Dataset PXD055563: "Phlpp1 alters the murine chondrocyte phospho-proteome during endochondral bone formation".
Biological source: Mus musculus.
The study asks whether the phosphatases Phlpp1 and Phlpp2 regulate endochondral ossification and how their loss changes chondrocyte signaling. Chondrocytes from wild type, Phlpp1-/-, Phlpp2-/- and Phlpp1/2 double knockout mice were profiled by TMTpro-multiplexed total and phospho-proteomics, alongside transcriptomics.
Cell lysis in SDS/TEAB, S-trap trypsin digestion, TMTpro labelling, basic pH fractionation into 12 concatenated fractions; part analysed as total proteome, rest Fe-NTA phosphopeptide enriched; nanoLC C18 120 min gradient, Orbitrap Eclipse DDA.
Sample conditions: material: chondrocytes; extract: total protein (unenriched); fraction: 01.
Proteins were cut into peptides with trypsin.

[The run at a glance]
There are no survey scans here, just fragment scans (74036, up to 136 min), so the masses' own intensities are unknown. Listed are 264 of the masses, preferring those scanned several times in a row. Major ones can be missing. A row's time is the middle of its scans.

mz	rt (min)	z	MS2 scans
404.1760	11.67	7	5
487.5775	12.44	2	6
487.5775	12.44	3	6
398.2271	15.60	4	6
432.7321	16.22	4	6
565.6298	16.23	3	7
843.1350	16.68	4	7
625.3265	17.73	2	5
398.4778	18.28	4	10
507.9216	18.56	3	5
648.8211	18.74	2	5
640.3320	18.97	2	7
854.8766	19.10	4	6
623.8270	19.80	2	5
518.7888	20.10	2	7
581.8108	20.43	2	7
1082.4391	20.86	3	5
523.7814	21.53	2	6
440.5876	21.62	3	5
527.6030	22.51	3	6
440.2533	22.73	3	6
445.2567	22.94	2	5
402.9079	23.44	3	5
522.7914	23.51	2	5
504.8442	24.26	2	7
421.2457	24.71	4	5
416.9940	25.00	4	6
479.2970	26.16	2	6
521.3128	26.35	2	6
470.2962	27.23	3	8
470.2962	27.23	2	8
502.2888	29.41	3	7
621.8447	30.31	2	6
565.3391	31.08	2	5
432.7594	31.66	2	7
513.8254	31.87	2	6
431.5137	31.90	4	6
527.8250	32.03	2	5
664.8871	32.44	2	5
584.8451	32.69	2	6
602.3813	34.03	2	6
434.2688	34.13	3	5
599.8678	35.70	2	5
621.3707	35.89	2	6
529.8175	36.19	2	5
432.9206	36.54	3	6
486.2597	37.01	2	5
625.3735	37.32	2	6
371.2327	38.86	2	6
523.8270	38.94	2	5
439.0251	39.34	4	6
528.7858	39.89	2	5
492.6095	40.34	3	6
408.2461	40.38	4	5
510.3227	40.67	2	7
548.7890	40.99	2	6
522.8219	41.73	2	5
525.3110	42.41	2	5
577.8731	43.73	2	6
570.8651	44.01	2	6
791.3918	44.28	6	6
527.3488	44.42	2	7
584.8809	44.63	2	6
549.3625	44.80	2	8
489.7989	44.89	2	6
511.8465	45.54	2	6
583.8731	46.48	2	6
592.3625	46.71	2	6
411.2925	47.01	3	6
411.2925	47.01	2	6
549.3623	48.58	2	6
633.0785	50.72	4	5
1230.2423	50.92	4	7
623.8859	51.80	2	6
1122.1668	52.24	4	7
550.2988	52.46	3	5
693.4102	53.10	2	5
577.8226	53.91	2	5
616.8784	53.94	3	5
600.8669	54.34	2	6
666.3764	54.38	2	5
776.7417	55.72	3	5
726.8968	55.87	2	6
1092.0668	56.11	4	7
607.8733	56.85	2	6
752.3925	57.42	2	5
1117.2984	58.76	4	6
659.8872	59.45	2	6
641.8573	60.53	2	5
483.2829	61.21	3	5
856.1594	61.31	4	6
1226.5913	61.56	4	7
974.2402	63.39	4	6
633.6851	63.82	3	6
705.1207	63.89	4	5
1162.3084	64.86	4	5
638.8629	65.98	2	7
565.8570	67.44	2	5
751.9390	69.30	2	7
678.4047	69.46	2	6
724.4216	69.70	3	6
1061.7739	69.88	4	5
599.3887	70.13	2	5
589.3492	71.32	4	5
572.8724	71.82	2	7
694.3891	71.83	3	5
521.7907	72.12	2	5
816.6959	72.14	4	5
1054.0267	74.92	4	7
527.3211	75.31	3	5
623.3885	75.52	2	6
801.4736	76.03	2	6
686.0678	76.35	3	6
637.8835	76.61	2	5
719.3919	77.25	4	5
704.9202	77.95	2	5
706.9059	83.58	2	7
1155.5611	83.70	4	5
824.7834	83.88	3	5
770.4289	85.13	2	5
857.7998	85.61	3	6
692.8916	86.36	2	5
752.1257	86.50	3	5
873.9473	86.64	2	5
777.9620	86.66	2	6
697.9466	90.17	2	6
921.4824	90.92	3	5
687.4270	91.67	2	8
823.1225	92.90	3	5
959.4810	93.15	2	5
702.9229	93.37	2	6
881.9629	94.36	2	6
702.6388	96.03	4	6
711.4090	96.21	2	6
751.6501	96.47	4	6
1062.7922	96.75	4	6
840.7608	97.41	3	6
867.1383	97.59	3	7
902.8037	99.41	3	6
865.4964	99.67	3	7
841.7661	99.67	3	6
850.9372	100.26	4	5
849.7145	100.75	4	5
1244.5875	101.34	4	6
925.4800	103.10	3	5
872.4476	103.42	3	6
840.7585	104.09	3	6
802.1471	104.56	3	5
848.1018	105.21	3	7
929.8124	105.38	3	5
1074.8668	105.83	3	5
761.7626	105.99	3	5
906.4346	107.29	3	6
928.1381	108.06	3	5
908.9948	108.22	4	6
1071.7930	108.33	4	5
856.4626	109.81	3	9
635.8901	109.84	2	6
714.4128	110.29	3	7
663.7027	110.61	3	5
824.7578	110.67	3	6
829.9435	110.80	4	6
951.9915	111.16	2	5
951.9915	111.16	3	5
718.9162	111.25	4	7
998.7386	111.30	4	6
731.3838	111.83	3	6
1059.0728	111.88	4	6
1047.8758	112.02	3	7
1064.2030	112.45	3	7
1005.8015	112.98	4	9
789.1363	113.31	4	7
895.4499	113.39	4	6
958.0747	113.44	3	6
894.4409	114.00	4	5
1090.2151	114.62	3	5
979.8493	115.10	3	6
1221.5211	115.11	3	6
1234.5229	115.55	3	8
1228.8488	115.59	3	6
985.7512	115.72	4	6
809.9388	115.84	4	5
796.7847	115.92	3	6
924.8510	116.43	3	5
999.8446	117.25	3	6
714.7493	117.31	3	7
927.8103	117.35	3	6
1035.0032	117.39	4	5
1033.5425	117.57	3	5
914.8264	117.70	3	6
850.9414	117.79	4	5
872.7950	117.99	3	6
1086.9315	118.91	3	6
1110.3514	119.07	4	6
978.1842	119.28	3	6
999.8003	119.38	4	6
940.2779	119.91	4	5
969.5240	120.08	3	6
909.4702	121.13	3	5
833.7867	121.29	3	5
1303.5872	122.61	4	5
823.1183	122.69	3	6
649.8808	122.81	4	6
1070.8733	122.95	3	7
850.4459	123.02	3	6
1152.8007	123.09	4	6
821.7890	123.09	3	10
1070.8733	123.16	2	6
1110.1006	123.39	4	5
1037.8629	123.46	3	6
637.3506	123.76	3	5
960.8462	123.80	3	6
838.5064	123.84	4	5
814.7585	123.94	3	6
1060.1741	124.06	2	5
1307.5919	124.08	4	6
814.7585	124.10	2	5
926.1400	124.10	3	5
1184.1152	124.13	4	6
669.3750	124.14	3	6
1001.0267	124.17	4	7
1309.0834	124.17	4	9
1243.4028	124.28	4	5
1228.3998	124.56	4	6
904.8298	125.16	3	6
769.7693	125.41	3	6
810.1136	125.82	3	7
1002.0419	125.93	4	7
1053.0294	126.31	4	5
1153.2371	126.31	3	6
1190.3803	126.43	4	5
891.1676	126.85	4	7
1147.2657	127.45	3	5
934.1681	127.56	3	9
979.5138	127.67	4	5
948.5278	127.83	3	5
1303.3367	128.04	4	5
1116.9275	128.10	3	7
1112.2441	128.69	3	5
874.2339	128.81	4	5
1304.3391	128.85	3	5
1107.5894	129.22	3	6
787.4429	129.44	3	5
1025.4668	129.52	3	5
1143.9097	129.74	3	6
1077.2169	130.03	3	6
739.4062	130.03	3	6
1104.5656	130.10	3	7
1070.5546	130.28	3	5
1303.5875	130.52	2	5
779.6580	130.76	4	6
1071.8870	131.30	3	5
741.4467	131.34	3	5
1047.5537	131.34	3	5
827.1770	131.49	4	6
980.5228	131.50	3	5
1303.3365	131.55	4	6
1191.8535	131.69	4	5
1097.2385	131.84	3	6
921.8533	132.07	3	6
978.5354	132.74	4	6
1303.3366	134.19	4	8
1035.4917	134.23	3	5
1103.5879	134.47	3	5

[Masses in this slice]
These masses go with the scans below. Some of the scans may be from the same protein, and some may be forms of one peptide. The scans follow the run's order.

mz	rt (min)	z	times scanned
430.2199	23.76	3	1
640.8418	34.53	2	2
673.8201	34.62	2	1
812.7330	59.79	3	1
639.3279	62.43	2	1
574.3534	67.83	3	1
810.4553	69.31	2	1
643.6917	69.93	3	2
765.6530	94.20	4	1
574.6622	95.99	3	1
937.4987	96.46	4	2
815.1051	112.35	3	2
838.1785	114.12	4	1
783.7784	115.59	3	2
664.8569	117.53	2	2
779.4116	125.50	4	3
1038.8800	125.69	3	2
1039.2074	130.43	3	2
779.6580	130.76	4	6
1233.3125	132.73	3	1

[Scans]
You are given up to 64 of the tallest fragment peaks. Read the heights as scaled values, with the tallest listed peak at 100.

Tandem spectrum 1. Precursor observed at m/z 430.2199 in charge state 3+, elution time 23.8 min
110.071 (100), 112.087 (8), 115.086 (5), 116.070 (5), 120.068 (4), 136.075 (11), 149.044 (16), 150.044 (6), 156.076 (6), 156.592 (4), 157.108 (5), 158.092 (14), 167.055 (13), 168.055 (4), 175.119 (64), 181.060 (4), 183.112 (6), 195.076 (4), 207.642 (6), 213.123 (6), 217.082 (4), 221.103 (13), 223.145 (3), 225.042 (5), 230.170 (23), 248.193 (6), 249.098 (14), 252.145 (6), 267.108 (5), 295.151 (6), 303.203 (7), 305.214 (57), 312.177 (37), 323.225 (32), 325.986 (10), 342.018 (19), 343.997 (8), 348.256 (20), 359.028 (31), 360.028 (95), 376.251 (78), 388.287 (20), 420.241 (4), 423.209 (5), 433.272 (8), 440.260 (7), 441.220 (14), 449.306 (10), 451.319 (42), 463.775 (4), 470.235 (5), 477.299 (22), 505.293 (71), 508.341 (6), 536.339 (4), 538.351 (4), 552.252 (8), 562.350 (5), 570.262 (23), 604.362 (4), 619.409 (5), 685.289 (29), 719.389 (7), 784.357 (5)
Explained peaks: immonium H (110.07) | immonium R-NH3 (112.09) | y2++ (156.59) | y1-H2O+ (157.11) | y1-NH3+ (158.09) | y1+ (175.12) | internal EH-H2O (249.10) | internal EH (267.11) | y2-NH3+ (295.15) | cleaved tag (305.21) | y2+ (312.18) | a1+ (348.26) | b1+ (376.25) | y3-H2O+ (423.21) | y3+ (441.22) | a2+ (477.30) | b2+ (505.29) | y4-H2O+ (552.25) | y4+ (570.26) | b3+ (604.36) | y5+ (685.29) | b4+ (719.39) | y6+ (784.36)
ID: [+304.2071]-AEVDEEHR [99%]
Protein: Biogenesis of lysosome-related organelles complex 1 subunit 5 (Bloc1s5, Q8R015)

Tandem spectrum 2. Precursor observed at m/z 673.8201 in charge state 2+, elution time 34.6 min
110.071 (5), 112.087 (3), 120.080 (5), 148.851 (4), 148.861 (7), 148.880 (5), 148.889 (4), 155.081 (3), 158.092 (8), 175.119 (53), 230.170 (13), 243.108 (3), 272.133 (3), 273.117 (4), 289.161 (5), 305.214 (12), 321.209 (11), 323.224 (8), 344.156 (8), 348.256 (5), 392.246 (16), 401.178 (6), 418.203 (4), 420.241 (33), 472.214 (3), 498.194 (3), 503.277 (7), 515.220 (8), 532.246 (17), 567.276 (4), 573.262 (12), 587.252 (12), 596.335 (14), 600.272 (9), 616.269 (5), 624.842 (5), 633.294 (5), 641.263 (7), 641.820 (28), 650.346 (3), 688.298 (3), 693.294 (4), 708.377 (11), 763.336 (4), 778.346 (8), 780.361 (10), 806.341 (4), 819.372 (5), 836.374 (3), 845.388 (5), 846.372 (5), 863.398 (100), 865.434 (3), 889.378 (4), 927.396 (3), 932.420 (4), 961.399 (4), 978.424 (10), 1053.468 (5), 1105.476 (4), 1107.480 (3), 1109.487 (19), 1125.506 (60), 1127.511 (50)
Explained peaks: immonium R-NH3 (112.09) | immonium F (120.08) | y1-NH3+ (158.09) | y1+ (175.12) | y2-H2O+ (272.13) | y2-NH3+ (273.12) | cleaved tag (305.21) | internal TNQ (344.16) | a1+ (392.25) | y3-NH3+ (401.18) | y3+ (418.20) | b1+ (420.24) | b2-CH4SO+ (503.28) | y4-NH3+ (515.22) | y4+ (532.25) | b2+ (567.28) | y5-NH3+ (616.27) | y5+ (633.29) | p-CH4SO++ (641.82) | b3-CH4SO+ (650.35) | y6-NH3+ (763.34) | y6+ (780.36) | y7-CH4SO+ (863.40) | b5-CH4SO+ (865.43) | y7+ (927.40)
ID: [+304.2071]-N[+0.9840]M[+15.9949]FTNQDR [99%]
Protein: Peptidyl-prolyl cis-trans isomerase FKBP9 (Fkbp9, Q9Z247)

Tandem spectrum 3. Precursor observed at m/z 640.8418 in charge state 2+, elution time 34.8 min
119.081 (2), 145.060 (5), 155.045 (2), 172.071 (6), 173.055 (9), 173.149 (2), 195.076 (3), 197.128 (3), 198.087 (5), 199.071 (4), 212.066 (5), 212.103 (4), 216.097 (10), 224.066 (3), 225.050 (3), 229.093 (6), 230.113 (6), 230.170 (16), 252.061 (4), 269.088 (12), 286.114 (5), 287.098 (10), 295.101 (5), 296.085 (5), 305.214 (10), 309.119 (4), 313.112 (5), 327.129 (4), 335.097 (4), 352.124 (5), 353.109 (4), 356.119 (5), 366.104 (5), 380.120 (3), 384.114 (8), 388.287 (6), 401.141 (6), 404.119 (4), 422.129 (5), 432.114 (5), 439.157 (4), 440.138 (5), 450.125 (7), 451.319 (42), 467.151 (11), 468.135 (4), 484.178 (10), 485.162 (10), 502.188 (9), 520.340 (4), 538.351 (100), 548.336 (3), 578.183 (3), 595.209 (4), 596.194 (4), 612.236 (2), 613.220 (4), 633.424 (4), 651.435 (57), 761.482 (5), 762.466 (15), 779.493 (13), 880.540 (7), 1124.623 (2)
Explained peaks: a2+ (145.06) | b2-H2O+ (155.05) | internal GN (172.07) | b2+ (173.06) | internal NT-H2O (198.09) | internal TQ-H2O (212.10) | internal NT (216.10) | internal NN (229.09) | internal TQ (230.11) | b3-H2O+ (269.09) | internal GNN (286.11) | b3+ (287.10) | cleaved tag (305.21) | b4-NH3+ (384.11) | b4+ (401.14) | y1+ (451.32) | b5-H2O+ (484.18) | b5-NH3+ (485.16) | b5+ (502.19) | y2-H2O+ (520.34) | y2+ (538.35) | b6-H2O+ (612.24) | b6-NH3+ (613.22) | y3-H2O+ (633.42) | y3+ (651.44) | y4-H2O+ (761.48) | y4-NH3+ (762.47) | y4+ (779.49) | y5+ (880.54)
ID: DGNNTQLSK[+304.2071] [99%]
Protein: Protein S100-A11 (S100a11, P50543)

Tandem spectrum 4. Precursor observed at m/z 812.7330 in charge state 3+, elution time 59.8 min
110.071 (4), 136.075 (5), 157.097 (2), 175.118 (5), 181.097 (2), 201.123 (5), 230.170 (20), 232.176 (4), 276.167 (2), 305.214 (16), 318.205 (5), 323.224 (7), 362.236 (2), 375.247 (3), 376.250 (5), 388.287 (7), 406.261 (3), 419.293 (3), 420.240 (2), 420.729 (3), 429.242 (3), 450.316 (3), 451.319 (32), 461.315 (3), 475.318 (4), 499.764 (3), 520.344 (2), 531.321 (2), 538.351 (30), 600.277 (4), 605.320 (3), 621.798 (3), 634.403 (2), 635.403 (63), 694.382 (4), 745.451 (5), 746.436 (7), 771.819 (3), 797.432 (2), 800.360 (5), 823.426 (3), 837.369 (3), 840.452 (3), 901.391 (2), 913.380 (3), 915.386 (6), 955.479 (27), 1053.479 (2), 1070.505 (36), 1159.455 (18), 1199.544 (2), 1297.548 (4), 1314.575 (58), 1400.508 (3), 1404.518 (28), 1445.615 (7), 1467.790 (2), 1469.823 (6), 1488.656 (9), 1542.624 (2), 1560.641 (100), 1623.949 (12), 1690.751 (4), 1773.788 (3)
Explained peaks: immonium Y (136.08) | cleaved tag (305.21) | y3++ (318.21) | b4++ (420.73) | y1+ (451.32) | b1+ (461.32) | y2-H2O+ (520.34) | b2-NH3+ (531.32) | y2+ (538.35) | b7++ (600.28) | y3+ (635.40) | b3-NH3+ (694.38) | y4-H2O+ (745.45) | y4-NH3+ (746.44) | b10-H2O++ (771.82) | b4-NH3+ (823.43) | b11++ (837.37) | b4+ (840.45) | b12++ (901.39) | b5+ (955.48) | b6-NH3+ (1053.48) | b6+ (1070.51) | b7+ (1199.54) | b8-NH3+ (1297.55) | b8+ (1314.58) | b9+ (1445.62) | b10-H2O+ (1542.62) | b10+ (1560.64)
ID: [+304.2071]-RSYEDDEDMDLQPSK[+304.2071] [99%]
Protein: Mini-chromosome maintenance complex-binding protein (Mcmbp, Q8R3C0)

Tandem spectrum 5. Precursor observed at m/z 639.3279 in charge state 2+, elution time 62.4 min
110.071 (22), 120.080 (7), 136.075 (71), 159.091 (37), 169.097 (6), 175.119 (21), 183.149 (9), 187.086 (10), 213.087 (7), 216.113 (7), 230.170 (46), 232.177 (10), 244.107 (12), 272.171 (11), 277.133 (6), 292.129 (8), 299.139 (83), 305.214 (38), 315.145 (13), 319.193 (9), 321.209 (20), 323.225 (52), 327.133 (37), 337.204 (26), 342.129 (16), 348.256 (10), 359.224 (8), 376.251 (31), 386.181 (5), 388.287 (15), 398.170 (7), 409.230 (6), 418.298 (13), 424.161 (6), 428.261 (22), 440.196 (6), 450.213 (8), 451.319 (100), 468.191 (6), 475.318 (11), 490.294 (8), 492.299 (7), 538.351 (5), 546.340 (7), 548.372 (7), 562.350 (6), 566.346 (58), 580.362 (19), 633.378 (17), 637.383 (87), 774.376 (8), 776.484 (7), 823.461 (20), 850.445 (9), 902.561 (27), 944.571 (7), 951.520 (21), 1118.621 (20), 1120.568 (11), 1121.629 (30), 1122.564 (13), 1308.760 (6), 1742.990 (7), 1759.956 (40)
Explained peaks: immonium Y (136.08) | immonium W (159.09) | internal GW-CO (216.11) | internal GW (244.11) | internal YAG (292.13) | a2+ (299.14) | cleaved tag (305.21) | internal AGW (315.15) | b2+ (327.13) | internal AGWA (386.18) | b3+ (398.17) | y1+ (451.32) | y2+ (566.35) | y3+ (637.38) | y4+ (823.46) | y6+ (951.52)
ID: YYAGWADK[+304.2071] [99%]
Protein: Aldehyde dehydrogenase, mitochondrial (Aldh2, P47738) (or a close relative)

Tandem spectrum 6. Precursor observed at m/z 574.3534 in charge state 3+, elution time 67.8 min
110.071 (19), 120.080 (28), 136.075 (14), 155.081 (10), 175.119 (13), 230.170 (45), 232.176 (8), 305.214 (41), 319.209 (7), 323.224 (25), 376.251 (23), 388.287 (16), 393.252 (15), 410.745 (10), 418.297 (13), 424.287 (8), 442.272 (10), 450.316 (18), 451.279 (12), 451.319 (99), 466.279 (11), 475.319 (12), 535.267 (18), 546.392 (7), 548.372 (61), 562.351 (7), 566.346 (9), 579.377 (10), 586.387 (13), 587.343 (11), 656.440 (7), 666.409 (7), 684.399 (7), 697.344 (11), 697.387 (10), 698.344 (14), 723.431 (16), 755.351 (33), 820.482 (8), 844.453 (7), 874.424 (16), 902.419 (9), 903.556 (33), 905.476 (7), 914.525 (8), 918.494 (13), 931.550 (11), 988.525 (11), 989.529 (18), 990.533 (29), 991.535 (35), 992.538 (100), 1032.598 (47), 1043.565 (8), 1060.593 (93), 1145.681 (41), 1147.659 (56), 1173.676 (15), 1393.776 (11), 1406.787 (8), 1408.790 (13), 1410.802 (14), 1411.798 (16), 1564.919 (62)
Explained peaks: cleaved tag (305.21) | y1+ (451.32) | b5++ (466.28) | y2+ (548.37) | b7++ (587.34) | b3-NH3+ (656.44) | a5+ (903.56) | b5-NH3+ (914.53) | b5+ (931.55) | a6+ (1032.60) | b6-NH3+ (1043.57) | b6+ (1060.59) | a7+ (1145.68) | y7+ (1147.66) | b7+ (1173.68)
ID: [+304.2071]-RLVEEELPK[+304.2071] [98%]
Protein: HIRA-interacting protein 3 (Hirip3, Q8BLH7)

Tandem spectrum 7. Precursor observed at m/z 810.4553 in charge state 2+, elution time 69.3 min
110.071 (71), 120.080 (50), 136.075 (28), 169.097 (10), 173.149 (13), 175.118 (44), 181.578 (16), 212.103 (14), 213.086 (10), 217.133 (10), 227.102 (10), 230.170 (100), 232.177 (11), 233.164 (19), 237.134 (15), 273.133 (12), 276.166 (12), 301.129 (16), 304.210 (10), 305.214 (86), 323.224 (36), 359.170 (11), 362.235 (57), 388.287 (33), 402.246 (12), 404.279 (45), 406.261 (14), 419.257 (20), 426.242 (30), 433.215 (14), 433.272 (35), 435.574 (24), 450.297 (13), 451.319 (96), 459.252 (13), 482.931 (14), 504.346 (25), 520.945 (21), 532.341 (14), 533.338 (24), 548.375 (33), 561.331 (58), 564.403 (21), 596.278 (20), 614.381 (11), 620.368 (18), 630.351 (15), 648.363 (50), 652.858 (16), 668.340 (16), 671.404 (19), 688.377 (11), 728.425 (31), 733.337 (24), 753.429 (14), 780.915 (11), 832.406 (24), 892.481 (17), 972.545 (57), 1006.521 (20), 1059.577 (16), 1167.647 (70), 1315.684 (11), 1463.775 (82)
Explained peaks: immonium F (120.08) | immonium Y (136.08) | cleaved tag (305.21) | internal PFGG (359.17) | b1+ (362.24) | b2+ (433.27) | y1+ (451.32) | a3+ (533.34) | b3+ (561.33) | y2+ (614.38) | a4+ (620.37) | b4-H2O+ (630.35) | b4+ (648.36) | y3+ (671.40) | y4+ (728.43) | b6+ (892.48) | y6+ (972.55) | b8+ (1006.52) | y7+ (1059.58)
ID: [+304.2071]-GAQSPFGGYK[+304.2071] [99%]
Protein: Aldehyde dehydrogenase, mitochondrial (Aldh2, P47738)

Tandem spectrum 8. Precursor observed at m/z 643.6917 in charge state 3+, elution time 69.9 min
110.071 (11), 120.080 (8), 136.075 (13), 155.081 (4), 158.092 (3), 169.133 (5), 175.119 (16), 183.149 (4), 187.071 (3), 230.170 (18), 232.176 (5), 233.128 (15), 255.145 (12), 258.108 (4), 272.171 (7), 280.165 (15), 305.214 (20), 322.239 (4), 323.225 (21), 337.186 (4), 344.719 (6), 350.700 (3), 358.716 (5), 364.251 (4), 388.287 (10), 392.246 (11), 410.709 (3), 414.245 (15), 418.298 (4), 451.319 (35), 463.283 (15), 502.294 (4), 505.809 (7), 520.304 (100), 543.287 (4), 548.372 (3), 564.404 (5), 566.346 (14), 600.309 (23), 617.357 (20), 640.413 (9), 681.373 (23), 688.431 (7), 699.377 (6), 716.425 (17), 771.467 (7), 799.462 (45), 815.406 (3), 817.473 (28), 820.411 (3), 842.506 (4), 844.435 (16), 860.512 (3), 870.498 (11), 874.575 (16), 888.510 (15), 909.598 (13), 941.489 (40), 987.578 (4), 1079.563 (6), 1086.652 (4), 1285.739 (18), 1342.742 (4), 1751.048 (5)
Explained peaks: immonium Y (136.08) | internal GP (155.08) | cleaved tag (305.21) | a1+ (364.25) | b1+ (392.25) | y1+ (451.32) | b2+ (463.28) | b3-H2O+ (502.29) | b3+ (520.30) | y2+ (566.35) | b4+ (617.36) | y3+ (681.37) | a5+ (688.43) | b5+ (716.43) | b6-H2O+ (799.46) | b6+ (817.47) | y4+ (844.44) | a7+ (860.51) | b7-H2O+ (870.50) | b7+ (888.51) | y5+ (941.49) | b8+ (987.58)
ID: [+304.2071]-SAGPVTAVPYDDK[+304.2071] as its M+1 isotope [99%]
Protein: Tudor domain-containing protein 3 (Tdrd3, Q91W18)

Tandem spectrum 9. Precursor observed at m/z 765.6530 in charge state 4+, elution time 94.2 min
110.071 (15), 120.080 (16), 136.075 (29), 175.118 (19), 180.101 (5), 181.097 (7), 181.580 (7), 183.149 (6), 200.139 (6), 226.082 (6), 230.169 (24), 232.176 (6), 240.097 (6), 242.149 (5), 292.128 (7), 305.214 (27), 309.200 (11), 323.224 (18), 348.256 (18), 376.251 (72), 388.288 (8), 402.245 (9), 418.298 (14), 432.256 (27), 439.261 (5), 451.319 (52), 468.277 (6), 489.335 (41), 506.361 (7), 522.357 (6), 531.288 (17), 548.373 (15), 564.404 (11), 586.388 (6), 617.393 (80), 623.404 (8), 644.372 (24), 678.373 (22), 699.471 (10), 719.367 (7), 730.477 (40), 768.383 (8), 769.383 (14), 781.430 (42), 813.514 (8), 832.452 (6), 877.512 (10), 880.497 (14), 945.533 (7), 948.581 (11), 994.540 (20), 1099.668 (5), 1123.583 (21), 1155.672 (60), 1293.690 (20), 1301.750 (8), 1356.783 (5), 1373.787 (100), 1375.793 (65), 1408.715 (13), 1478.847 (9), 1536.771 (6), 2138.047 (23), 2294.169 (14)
Explained peaks: immonium H (110.07) | immonium Y (136.08) | y1+ (175.12) | internal IQ (242.15) | internal YQ (292.13) | cleaved tag (305.21) | a1+ (348.26) | b1+ (376.25) | y3+ (402.25) | b2+ (489.34) | y4+ (531.29) | b3+ (617.39) | y5+ (644.37) | b4+ (730.48) | y6+ (781.43) | b5-CH4SO+ (813.51) | b5+ (877.51) | y7+ (880.50) | y8+ (994.54) | y9+ (1123.58) | y11+ (1293.69) | y12+ (1408.72) | y13+ (1536.77)
ID: [+304.2071]-AIQIM[+15.9949]YQNLQQDGLENVHLEQVR [99%]
Protein: Carboxypeptidase Q (Cpq, Q9WVJ3)
Probable second peptide in the scan: [+304.2071]-APILIATDVASR, charge 2, m/z 765.96; its peaks: y4+ (432.26) | b3+ (586.39) | b4+ (699.47) | y7+ (719.37) | y8+ (832.45) | y9+ (945.53) | b8+ (1099.67) | y11+ (1155.67)

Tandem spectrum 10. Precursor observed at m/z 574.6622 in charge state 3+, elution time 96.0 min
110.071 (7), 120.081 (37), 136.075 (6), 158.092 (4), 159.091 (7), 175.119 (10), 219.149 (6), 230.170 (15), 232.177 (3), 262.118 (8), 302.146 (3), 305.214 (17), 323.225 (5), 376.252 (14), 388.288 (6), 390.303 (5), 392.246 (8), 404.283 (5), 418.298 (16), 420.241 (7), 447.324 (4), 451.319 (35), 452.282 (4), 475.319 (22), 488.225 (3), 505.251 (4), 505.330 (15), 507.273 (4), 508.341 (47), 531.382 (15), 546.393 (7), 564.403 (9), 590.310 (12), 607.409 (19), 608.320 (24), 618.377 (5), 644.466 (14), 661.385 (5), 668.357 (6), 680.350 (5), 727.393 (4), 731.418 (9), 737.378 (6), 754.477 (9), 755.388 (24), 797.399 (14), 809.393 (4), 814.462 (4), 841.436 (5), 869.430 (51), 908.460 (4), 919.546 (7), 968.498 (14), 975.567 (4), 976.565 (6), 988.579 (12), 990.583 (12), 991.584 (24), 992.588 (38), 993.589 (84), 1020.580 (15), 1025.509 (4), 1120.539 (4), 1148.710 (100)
Explained peaks: immonium F (120.08) | cleaved tag (305.21) | a1+ (392.25) | b1+ (420.24) | y1+ (451.32) | b2+ (507.27) | y2+ (508.34) | b3-H2O+ (590.31) | y3+ (607.41) | b3+ (608.32) | a4+ (727.39) | b4-H2O+ (737.38) | y4+ (754.48) | b4+ (755.39) | a5+ (841.44) | b5+ (869.43) | b6+ (968.50)
ID: [+304.2071]-DSTFNVFVGK[+304.2071] [99%]
Protein: Peptidyl-prolyl cis-trans isomerase FKBP9 (Fkbp9, Q9Z247)

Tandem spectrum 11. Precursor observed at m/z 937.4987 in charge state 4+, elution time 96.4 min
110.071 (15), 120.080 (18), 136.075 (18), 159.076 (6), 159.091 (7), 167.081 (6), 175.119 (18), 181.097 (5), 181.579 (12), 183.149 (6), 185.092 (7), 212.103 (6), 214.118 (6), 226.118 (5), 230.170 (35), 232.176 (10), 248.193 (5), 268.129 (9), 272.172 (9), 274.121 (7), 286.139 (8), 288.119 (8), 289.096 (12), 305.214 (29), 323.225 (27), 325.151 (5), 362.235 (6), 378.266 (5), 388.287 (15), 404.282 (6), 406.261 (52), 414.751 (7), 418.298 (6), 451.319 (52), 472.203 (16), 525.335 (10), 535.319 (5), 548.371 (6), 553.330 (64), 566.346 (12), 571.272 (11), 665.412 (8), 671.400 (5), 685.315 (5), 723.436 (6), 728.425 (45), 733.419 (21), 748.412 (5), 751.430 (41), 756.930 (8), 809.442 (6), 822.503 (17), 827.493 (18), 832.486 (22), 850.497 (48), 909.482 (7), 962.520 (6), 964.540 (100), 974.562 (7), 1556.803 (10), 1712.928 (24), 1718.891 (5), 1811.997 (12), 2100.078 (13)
Explained peaks: immonium F (120.08) | internal TG (159.08) | internal PS-H2O (167.08) | internal PS (185.09) | internal NP (212.10) | internal VN (214.12) | internal PST-H2O (268.13) | internal IC[+57.0215] (274.12) | internal PST (286.14) | internal TGE (288.12) | internal C[+57.0215]Q (289.10) | cleaved tag (305.21) | a1+ (378.27) | b1+ (406.26) | y1+ (451.32) | internal PSTGE (472.20) | a2+ (525.34) | b2-H2O+ (535.32) | b2+ (553.33) | y2+ (566.35) | internal PSTGEV (571.27) | y3+ (665.41) | y6++ (671.40) | a4+ (723.44) | b4-H2O+ (733.42) | y8-NH3++ (748.41) | b4+ (751.43) | y8++ (756.93) | a5+ (822.50) | b5-H2O+ (832.49) | b5+ (850.50) | y5+ (909.48) | b6+ (964.54) | y10+ (1712.93) | y11+ (1812.00) | y13+ (2100.08)
ID: [+304.2071]-TFPTVNPSTGEVIC[+57.0215]QVAEGNK[+304.2071]EDVDK[+304.2071] [99%]
Protein: Aldehyde dehydrogenase, mitochondrial (Aldh2, P47738)

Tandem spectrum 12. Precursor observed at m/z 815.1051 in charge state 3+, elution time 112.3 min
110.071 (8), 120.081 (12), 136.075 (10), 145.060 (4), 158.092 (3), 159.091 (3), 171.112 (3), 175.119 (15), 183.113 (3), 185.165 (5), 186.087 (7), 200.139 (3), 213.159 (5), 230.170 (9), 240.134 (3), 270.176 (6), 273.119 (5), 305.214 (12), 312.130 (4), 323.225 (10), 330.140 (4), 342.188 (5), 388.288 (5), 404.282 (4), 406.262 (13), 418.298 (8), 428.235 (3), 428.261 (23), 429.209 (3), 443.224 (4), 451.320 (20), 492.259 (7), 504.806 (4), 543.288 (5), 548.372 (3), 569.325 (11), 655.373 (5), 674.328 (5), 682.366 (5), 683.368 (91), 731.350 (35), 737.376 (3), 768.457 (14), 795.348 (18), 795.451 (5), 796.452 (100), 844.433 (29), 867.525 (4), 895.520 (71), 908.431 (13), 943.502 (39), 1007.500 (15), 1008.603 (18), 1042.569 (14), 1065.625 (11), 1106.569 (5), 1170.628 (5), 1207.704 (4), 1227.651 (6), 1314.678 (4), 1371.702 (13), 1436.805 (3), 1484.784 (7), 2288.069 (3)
Explained peaks: immonium Y (136.08) | internal GS (145.06) | y1-NH3+ (158.09) | internal LG (171.11) | y1+ (175.12) | internal IV-CO (185.17) | internal GQ (186.09) | internal IV (213.16) | internal SGQ (273.12) | cleaved tag (305.21) | internal GSGQ (330.14) | b1+ (406.26) | y4-CH4SO+ (428.26) | y4+ (492.26) | y5-CH4SO+ (543.29) | b2+ (569.33) | a3+ (655.37) | y6-CH4SO+ (674.33) | b3+ (683.37) | y7-CH4SO+ (731.35) | a4+ (768.46) | y7+ (795.35) | b4+ (796.45) | y8-CH4SO+ (844.43) | a5+ (867.53) | b5+ (895.52) | y8+ (908.43) | y9-CH4SO+ (943.50) | y9+ (1007.50) | b6+ (1008.60) | y10-CH4SO+ (1042.57) | b7+ (1065.63) | y10+ (1106.57) | y11-CH4SO+ (1170.63) | y12-CH4SO+ (1227.65) | y13-CH4SO+ (1314.68) | y14-CH4SO+ (1371.70) | b11+ (1436.81) | y15-CH4SO+ (1484.78)
ID: [+304.2071]-TYNIVLGSGQVVLGMDM[+15.9949]GLR [98%]
Protein: Peptidyl-prolyl cis-trans isomerase FKBP9 (Fkbp9, Q9Z247)

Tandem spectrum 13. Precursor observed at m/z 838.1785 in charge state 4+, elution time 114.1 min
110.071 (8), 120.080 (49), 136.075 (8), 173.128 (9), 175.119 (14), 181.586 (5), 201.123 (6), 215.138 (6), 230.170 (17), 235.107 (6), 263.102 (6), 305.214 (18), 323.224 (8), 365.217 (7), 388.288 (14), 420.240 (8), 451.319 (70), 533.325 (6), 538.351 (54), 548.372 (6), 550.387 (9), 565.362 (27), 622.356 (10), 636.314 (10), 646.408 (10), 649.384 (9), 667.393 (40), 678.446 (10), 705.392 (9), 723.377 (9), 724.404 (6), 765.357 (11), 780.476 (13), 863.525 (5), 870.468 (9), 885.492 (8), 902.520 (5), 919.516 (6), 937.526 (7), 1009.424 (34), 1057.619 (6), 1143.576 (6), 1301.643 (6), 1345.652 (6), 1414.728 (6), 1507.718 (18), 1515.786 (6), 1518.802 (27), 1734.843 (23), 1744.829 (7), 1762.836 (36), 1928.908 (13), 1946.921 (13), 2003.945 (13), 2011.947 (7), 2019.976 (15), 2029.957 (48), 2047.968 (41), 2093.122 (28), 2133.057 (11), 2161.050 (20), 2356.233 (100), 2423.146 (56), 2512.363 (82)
Explained peaks: immonium F (120.08) | internal TL (215.14) | internal FD-CO (235.11) | internal FD (263.10) | cleaved tag (305.21) | y1+ (451.32) | y2+ (538.35) | b3+ (636.31) | y3-H2O+ (649.38) | y3+ (667.39) | b4+ (765.36) | y4+ (780.48) | b6+ (1009.42) | b11+ (1507.72) | a14+ (1734.84) | b14-H2O+ (1744.83) | b14+ (1762.84) | b16-H2O+ (1928.91) | b16+ (1946.92) | a17+ (2019.98) | b17-H2O+ (2029.96) | b17+ (2047.97) | a18+ (2133.06) | b18+ (2161.05) | b20+ (2423.15)
ID: [+304.2071]-SEDEEDLGTARPSAPSTLFDFLESK[+304.2071] [99%]
Protein: Tudor domain-containing protein 3 (Tdrd3, Q91W18)

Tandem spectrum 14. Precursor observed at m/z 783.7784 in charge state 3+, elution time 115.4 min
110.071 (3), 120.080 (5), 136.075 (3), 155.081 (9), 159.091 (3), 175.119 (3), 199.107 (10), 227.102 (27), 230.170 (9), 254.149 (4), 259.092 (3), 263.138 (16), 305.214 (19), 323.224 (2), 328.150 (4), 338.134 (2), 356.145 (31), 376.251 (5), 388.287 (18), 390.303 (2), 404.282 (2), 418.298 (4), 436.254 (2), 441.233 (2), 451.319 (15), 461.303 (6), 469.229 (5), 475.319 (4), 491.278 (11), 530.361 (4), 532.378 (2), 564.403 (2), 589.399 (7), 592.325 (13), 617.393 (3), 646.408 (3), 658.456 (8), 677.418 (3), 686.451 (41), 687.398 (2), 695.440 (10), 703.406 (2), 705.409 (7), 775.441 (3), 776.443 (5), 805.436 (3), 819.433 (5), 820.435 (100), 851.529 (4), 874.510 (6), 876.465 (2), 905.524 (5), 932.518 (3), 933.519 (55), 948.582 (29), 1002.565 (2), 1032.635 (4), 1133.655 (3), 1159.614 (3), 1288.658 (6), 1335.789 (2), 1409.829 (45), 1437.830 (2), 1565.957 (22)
Explained peaks: immonium F (120.08) | internal PG (155.08) | internal PE-CO (199.11) | internal PE (227.10) | internal PGV (254.15) | internal EE (259.09) | y2+ (263.14) | cleaved tag (305.21) | internal PEE-H2O (338.13) | internal PEE (356.15) | b1+ (376.25) | internal LPEE (469.23) | b2+ (491.28) | internal K[+304.2071]P (530.36) | internal VK[+304.2071] (532.38) | internal GVK[+304.2071] (589.40) | b3+ (592.33) | a4+ (677.42) | internal PGVK[+304.2071] (686.45) | b4-H2O+ (687.40) | y3+ (695.44) | b4+ (705.41) | b5+ (820.44) | y5+ (851.53) | a6+ (905.52) | b6+ (933.52) | y6+ (948.58) | b8+ (1159.61) | b9+ (1288.66)
ID: [+304.2071]-ADTLDLPEELPGVK[+304.2071]PF [99%]
Protein: Methylmalonyl-CoA mutase, mitochondrial (Mmut, P16332)

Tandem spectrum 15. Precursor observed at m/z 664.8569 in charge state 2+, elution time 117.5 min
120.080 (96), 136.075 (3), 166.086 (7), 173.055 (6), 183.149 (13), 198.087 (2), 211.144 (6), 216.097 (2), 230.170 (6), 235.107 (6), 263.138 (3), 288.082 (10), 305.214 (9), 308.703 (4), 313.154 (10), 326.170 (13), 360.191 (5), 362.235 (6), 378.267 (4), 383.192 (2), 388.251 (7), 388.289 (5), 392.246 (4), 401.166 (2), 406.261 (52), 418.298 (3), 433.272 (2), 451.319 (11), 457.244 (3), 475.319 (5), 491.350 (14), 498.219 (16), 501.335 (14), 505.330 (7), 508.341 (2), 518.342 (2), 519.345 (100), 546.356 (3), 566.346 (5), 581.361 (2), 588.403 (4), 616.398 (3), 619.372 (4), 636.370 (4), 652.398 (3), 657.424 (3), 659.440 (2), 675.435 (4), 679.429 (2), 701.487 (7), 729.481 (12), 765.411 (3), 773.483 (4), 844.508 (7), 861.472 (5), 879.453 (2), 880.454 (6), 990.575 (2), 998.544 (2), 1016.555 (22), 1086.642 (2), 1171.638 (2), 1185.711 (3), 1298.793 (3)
Explained peaks: immonium F (120.08) | y1+ (166.09) | internal DG (173.06) | internal IP-CO (183.15) | internal IP (211.14) | internal DGD (288.08) | cleaved tag (305.21) | y2+ (313.15) | internal PID (326.17) | a1+ (378.27) | internal PIDG (383.19) | internal IDGD (401.17) | b1+ (406.26) | a2+ (491.35) | internal PIDGD (498.22) | b2-H2O+ (501.34) | b2+ (519.35) | a3+ (588.40) | b3+ (616.40) | a4+ (701.49) | b4+ (729.48) | b5+ (844.51) | b7-H2O+ (998.54) | b7+ (1016.56)
ID: [+304.2071]-TIPIDGDFF [99%]
Protein: Aldehyde dehydrogenase, mitochondrial (Aldh2, P47738)

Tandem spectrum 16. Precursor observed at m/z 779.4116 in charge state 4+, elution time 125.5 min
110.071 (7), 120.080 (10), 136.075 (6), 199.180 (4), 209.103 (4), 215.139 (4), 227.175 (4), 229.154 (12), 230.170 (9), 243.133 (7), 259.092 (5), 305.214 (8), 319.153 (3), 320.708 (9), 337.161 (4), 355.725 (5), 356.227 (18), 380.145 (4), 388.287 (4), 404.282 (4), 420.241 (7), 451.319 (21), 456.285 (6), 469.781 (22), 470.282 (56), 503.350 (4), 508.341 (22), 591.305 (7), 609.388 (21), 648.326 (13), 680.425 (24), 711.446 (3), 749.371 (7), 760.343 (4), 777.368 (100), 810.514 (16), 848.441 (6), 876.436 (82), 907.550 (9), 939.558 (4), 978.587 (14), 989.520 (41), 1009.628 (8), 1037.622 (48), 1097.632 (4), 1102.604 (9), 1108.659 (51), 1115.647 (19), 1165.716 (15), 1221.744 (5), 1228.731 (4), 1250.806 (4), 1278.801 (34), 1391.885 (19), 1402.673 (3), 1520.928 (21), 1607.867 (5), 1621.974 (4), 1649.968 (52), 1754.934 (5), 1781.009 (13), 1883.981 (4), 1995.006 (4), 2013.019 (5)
Explained peaks: immonium H (110.07) | immonium F (120.08) | immonium Y (136.08) | internal LL-CO (199.18) | internal HA (209.10) | internal LE-CO (215.14) | internal LL (227.18) | internal LE (243.13) | internal EE (259.09) | cleaved tag (305.21) | internal HAQ (337.16) | internal SEY (380.15) | b1+ (420.24) | y1+ (451.32) | y2+ (508.34) | b3+ (591.31) | y3+ (609.39) | b4+ (648.33) | y4+ (680.43) | a5+ (749.37) | b5-NH3+ (760.34) | b5+ (777.37) | a6+ (848.44) | b6+ (876.44) | y6+ (907.55) | y7+ (978.59) | b7+ (989.52) | y8-H2O+ (1097.63) | b8+ (1102.60) | y8+ (1115.65) | y9+ (1228.73) | y12+ (1607.87) | y13+ (1754.93) | y14+ (1883.98) | y15-H2O+ (1995.01) | y15+ (2013.02)
ID: [+304.2071]-DGNGEVLLEEFSEYIHAQVATGK[+304.2071] [99%]
Protein: Peptidyl-prolyl cis-trans isomerase FKBP9 (Fkbp9, Q9Z247)

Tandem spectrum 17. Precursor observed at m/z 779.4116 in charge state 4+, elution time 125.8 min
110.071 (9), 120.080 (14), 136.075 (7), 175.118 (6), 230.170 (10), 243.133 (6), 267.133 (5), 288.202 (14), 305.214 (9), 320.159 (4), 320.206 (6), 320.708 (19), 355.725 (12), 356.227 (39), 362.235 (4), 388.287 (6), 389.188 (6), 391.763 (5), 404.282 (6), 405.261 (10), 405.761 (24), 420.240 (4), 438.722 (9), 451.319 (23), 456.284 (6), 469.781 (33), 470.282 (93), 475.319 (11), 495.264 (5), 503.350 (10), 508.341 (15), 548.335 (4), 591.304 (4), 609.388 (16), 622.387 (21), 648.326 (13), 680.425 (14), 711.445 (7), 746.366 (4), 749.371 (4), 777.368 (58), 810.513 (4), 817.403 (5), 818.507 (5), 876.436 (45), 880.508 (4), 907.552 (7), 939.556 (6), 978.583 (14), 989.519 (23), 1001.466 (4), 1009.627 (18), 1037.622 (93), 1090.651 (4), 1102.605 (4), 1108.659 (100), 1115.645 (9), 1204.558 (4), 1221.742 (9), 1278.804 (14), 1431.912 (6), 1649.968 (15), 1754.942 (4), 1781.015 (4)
The same precursor as scan 16 and at about the same time. The peaks in common include scan 16's y1+, y2+, y3+, y4+, y6+, y7+, y8+ and y13+.
Explained peaks: immonium H (110.07) | immonium F (120.08) | immonium Y (136.08) | cleaved tag (305.21) | b1+ (420.24) | y1+ (451.32) | y2+ (508.34) | b3+ (591.30) | y3+ (609.39) | b4+ (648.33) | y4+ (680.43) | a5+ (749.37) | b5+ (777.37) | b6+ (876.44) | y6+ (907.55) | y7+ (978.58) | b7+ (989.52) | b8+ (1102.61) | y8+ (1115.65) | y13+ (1754.94)
ID: [+304.2071]-DGNGEVLLEEFSEYIHAQVATGK[+304.2071] [99%]
Protein: Peptidyl-prolyl cis-trans isomerase FKBP9 (Fkbp9, Q9Z247)

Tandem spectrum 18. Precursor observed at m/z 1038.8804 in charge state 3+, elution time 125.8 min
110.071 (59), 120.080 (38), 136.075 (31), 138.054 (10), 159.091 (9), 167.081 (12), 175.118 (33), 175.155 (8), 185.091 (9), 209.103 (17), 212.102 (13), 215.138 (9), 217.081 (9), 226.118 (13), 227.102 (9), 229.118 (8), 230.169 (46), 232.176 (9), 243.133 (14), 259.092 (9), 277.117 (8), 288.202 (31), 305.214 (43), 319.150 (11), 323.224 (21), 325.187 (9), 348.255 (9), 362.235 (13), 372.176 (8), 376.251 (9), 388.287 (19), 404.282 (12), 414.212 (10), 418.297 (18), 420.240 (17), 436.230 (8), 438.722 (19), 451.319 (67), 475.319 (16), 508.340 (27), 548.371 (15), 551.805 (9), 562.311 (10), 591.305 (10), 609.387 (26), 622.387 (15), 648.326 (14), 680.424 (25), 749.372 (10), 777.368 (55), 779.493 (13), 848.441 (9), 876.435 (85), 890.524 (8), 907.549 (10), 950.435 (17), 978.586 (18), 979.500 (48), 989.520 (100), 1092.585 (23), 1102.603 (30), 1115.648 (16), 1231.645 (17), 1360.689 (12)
The same neutral mass as scan 16, at another charge and at about the same time. Shared peaks include that scan's b8+, y1+, y2+, y3+, y4+, y6+, y7+ and y8+.
Explained peaks: immonium H (110.07) | immonium F (120.08) | immonium Y (136.08) | internal HA (209.10) | internal LE-CO (215.14) | internal SE (217.08) | internal EV (229.12) | internal LE (243.13) | internal EE (259.09) | internal EF (277.12) | cleaved tag (305.21) | internal LEE (372.18) | internal YIH (414.21) | b1+ (420.24) | internal HAQV (436.23) | y1+ (451.32) | y2+ (508.34) | b3+ (591.31) | y3+ (609.39) | b4+ (648.33) | y4+ (680.42) | a5+ (749.37) | b5+ (777.37) | y5+ (779.49) | a6+ (848.44) | b6+ (876.44) | y6-NH3+ (890.52) | y6+ (907.55) | y7+ (978.59) | b7+ (989.52) | b8+ (1102.60) | y8+ (1115.65) | b9+ (1231.65) | b10+ (1360.69)
ID: [+304.2071]-DGNGEVLLEEFSEYIHAQVATGK[+304.2071] [99%]
Protein: Peptidyl-prolyl cis-trans isomerase FKBP9 (Fkbp9, Q9Z247)

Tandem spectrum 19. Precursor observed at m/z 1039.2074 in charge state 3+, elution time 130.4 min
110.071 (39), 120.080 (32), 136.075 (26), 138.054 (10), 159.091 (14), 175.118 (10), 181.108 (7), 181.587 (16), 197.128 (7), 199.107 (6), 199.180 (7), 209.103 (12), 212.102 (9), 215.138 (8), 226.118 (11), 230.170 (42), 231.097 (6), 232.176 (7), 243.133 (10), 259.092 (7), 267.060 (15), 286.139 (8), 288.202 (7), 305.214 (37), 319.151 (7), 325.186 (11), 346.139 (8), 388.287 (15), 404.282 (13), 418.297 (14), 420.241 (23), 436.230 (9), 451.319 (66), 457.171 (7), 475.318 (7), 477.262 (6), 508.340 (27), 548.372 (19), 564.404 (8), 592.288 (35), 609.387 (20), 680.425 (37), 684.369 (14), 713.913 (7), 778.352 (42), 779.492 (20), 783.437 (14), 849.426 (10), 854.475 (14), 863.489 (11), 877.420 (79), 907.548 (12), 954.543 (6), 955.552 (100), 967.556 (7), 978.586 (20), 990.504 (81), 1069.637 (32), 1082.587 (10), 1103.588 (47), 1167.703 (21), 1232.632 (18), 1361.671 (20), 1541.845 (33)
Relative to scan 18, the neutral mass is about 0.98 Da heavier. Recurring here: scan 18's b1+, y1+, y2+, y3+, y4+, y5+, y6+ and y7+. Shifted by that mass: scan 18's b3+ to 592.29, b5+ to 778.35, b6+ to 877.42, b7+ to 990.50, b8+ to 1103.59.
Explained peaks: immonium H (110.07) | immonium F (120.08) | immonium Y (136.08) | internal HA-CO (181.11) | internal HA (209.10) | internal LE-CO (215.14) | internal EE-CO (231.10) | internal LE (243.13) | internal EE (259.09) | internal GEV (286.14) | cleaved tag (305.21) | b1+ (420.24) | internal HAQV (436.23) | y1+ (451.32) | b2+ (477.26) | y2+ (508.34) | b3+ (592.29) | y3+ (609.39) | y4+ (680.43) | b5+ (778.35) | y5+ (779.49) | a6+ (849.43) | b6+ (877.42) | y6+ (907.55) | y7+ (978.59) | b7+ (990.50) | b8+ (1103.59) | b9+ (1232.63) | b10+ (1361.67)
ID: [+304.2071]-DGN[+0.9840]GEVLLEEFSEYIHAQVATGK[+304.2071] [99%]
Protein: Peptidyl-prolyl cis-trans isomerase FKBP9 (Fkbp9, Q9Z247)

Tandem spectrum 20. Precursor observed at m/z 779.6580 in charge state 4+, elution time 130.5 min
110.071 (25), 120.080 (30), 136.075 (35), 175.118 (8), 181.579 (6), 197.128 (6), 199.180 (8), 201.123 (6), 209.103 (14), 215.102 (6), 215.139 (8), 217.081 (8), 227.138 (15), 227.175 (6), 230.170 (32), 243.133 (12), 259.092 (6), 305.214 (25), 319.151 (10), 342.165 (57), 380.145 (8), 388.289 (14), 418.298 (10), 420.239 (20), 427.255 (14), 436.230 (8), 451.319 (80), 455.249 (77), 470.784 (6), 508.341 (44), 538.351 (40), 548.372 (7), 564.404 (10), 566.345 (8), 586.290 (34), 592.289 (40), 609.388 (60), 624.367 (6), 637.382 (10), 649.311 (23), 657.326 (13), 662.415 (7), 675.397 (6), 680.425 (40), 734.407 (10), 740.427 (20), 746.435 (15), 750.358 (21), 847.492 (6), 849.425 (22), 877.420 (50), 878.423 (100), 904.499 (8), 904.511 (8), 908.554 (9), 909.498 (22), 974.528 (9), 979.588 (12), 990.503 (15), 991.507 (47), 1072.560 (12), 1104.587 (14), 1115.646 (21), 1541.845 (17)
The same neutral mass as scan 19, in a different charge state and at about the same time. The peaks in common include scan 19's b1+, b3+, b6+, b7+, y1+, y2+, y3+ and y4+.
Explained peaks: immonium H (110.07) | immonium F (120.08) | immonium Y (136.08) | cleaved tag (305.21) | internal SEY (380.15) | b1+ (420.24) | internal HAQV (436.23) | y1+ (451.32) | y2+ (508.34) | b3+ (592.29) | y3+ (609.39) | b4+ (649.31) | y4-H2O+ (662.42) | y4+ (680.43) | a6+ (849.43) | b6+ (877.42) | b7+ (990.50) | y8+ (1115.65)
ID: [+304.2071]-DGN[+0.9840]GEVLLEEFSEYIHAQVATGK[+304.2071] [90%]
Protein: Peptidyl-prolyl cis-trans isomerase FKBP9 (Fkbp9, Q9Z247)

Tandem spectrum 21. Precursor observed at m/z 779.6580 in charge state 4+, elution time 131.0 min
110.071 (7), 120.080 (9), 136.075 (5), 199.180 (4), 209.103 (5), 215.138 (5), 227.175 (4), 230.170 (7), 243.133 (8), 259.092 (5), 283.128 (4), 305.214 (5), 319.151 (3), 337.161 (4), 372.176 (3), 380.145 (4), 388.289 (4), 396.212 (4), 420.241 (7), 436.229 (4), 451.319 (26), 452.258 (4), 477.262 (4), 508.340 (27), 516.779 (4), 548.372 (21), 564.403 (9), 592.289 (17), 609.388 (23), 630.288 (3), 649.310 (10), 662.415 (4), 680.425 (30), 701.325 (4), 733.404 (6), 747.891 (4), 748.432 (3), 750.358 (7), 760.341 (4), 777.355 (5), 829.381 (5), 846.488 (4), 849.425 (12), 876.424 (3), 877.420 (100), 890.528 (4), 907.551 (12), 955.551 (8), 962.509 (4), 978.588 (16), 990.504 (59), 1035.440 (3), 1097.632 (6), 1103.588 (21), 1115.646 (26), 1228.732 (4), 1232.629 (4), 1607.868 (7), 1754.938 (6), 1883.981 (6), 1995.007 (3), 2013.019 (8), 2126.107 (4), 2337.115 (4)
Same precursor as scan 20 and at about the same time. Recurring here: scan 20's b4+, b6+, b7+, y1+, y2+, y3+, y4+ and y8+.
Explained peaks: immonium H (110.07) | immonium F (120.08) | immonium Y (136.08) | internal LL-CO (199.18) | internal HA (209.10) | internal LE-CO (215.14) | internal LL (227.18) | internal LE (243.13) | internal EE (259.09) | cleaved tag (305.21) | internal HAQ (337.16) | internal LEE (372.18) | internal SEY (380.15) | b1+ (420.24) | internal HAQV (436.23) | y1+ (451.32) | b2+ (477.26) | y2+ (508.34) | b3+ (592.29) | y3+ (609.39) | b4+ (649.31) | y4-H2O+ (662.42) | y4+ (680.43) | b5-H2O+ (760.34) | a6+ (849.43) | b6+ (877.42) | y6-NH3+ (890.53) | y6+ (907.55) | a7+ (962.51) | y7+ (978.59) | b7+ (990.50) | y8-H2O+ (1097.63) | b8+ (1103.59) | y8+ (1115.65) | y9+ (1228.73) | b9+ (1232.63) | y12+ (1607.87) | y13+ (1754.94) | y14+ (1883.98) | y15-H2O+ (1995.01) | y15+ (2013.02) | y16+ (2126.11) | b18+ (2337.12)
ID: [+304.2071]-DGN[+0.9840]GEVLLEEFSEYIHAQVATGK[+304.2071] [99%]
Protein: Peptidyl-prolyl cis-trans isomerase FKBP9 (Fkbp9, Q9Z247)

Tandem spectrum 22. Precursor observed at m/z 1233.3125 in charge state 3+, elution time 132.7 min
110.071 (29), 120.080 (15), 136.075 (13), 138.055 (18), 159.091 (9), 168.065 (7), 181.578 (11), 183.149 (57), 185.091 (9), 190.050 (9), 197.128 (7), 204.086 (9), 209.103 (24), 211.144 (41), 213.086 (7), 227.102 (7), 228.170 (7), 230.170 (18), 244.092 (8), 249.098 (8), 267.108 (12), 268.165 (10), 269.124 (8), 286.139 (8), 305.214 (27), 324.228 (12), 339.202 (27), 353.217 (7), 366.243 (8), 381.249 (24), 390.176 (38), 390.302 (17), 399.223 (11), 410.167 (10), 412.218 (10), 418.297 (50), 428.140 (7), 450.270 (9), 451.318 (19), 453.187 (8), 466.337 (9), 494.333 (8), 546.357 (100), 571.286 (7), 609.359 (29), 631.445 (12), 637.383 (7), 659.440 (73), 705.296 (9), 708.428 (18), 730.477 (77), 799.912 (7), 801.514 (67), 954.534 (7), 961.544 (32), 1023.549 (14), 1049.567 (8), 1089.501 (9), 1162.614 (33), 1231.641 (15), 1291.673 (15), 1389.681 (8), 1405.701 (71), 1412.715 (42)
Explained peaks: immonium H (110.07) | immonium Y (136.08) | immonium W (159.09) | internal PL-CO (183.15) | internal DP-CO (185.09) | internal HA (209.10) | internal PL (211.14) | internal DP (213.09) | internal QD (244.09) | internal EH-H2O (249.10) | internal EH (267.11) | internal GID (286.14) | cleaved tag (305.21) | internal LIP (324.23) | internal PLQ (339.20) | internal GLIP (381.25) | y3+ (390.18) | a1+ (390.30) | internal LGID (399.22) | b1+ (418.30) | internal WEH (453.19) | internal PLLGI (494.33) | b2+ (546.36) | internal PLLGID (609.36) | a3+ (631.45) | b3+ (659.44) | y5+ (705.30) | b4+ (730.48) | b5+ (801.51) | b6+ (961.54) | y9+ (1089.50) | b8+ (1162.61) | b10+ (1405.70) | y12+ (1412.72)
ID: [+304.2071]-LQIAAC[+57.0215]SNQDPLQGTTGLIPLLGIDVWEHAY [90%]
Protein: Superoxide dismutase [Mn], mitochondrial (Sod2, P09671)

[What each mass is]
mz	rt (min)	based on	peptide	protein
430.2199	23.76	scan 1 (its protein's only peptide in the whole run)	[+304.2071]-AEVDEEHR	Bloc1s5 (rests on one peptide)
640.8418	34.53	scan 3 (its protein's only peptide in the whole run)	DGNNTQLSK[+304.2071]	S100a11 (rests on one peptide)
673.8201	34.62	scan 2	[+304.2071]-N[+0.9840]M[+15.9949]FTNQDR	Fkbp9
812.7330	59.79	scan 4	[+304.2071]-RSYEDDEDMDLQPSK[+304.2071]	Mcmbp
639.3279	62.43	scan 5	YYAGWADK[+304.2071]	Aldh2 (or a close relative)
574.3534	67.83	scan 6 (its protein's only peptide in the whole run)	[+304.2071]-RLVEEELPK[+304.2071]	Hirip3 (rests on one peptide)
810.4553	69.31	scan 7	[+304.2071]-GAQSPFGGYK[+304.2071]	Aldh2
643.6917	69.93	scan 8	[+304.2071]-SAGPVTAVPYDDK[+304.2071] as its M+1 isotope	Tdrd3
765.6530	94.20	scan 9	[+304.2071]-AIQIM[+15.9949]YQNLQQDGLENVHLEQVR	Cpq
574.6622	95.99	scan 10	[+304.2071]-DSTFNVFVGK[+304.2071]	Fkbp9
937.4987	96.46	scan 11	[+304.2071]-TFPTVNPSTGEVIC[+57.0215]QVAEGNK[+304.2071]EDVDK[+304.2071]	Aldh2
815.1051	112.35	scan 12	[+304.2071]-TYNIVLGSGQVVLGMDM[+15.9949]GLR	Fkbp9
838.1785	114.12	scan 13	[+304.2071]-SEDEEDLGTARPSAPSTLFDFLESK[+304.2071]	Tdrd3
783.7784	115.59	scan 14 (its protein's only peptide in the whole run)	[+304.2071]-ADTLDLPEELPGVK[+304.2071]PF	Mmut (rests on one peptide)
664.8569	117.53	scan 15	[+304.2071]-TIPIDGDFF	Aldh2
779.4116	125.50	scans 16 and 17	[+304.2071]-DGNGEVLLEEFSEYIHAQVATGK[+304.2071]	Fkbp9
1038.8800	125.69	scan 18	[+304.2071]-DGNGEVLLEEFSEYIHAQVATGK[+304.2071]	Fkbp9
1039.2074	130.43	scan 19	[+304.2071]-DGN[+0.9840]GEVLLEEFSEYIHAQVATGK[+304.2071]	Fkbp9
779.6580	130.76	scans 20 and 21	[+304.2071]-DGN[+0.9840]GEVLLEEFSEYIHAQVATGK[+304.2071]	Fkbp9
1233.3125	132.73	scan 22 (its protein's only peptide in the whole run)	[+304.2071]-LQIAAC[+57.0215]SNQDPLQGTTGLIPLLGIDVWEHAY	Sod2 (rests on one peptide)

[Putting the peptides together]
- Scans 2, 10, 12, 16, 17, 18, 19, 20 and 21: 4 peptides of Peptidyl-prolyl cis-trans isomerase FKBP9 (Fkbp9, Q9Z247). These scans cover residues 78-87, 415-434, 503-525 and 540-547 of its 570 residues.
- Scans 5, 7, 11 and 15: 4 peptides of Aldehyde dehydrogenase, mitochondrial (Aldh2, P47738). These scans cover residues 55-80, 150-157, 162-170 and 479-488 of its 519 residues. 1 of the peptides could also come from a close relative.
- Scans 8 and 13: 2 peptides of Tudor domain-containing protein 3 (Tdrd3, Q91W18). These scans cover residues 349-373 and 604-616 of its 743 residues.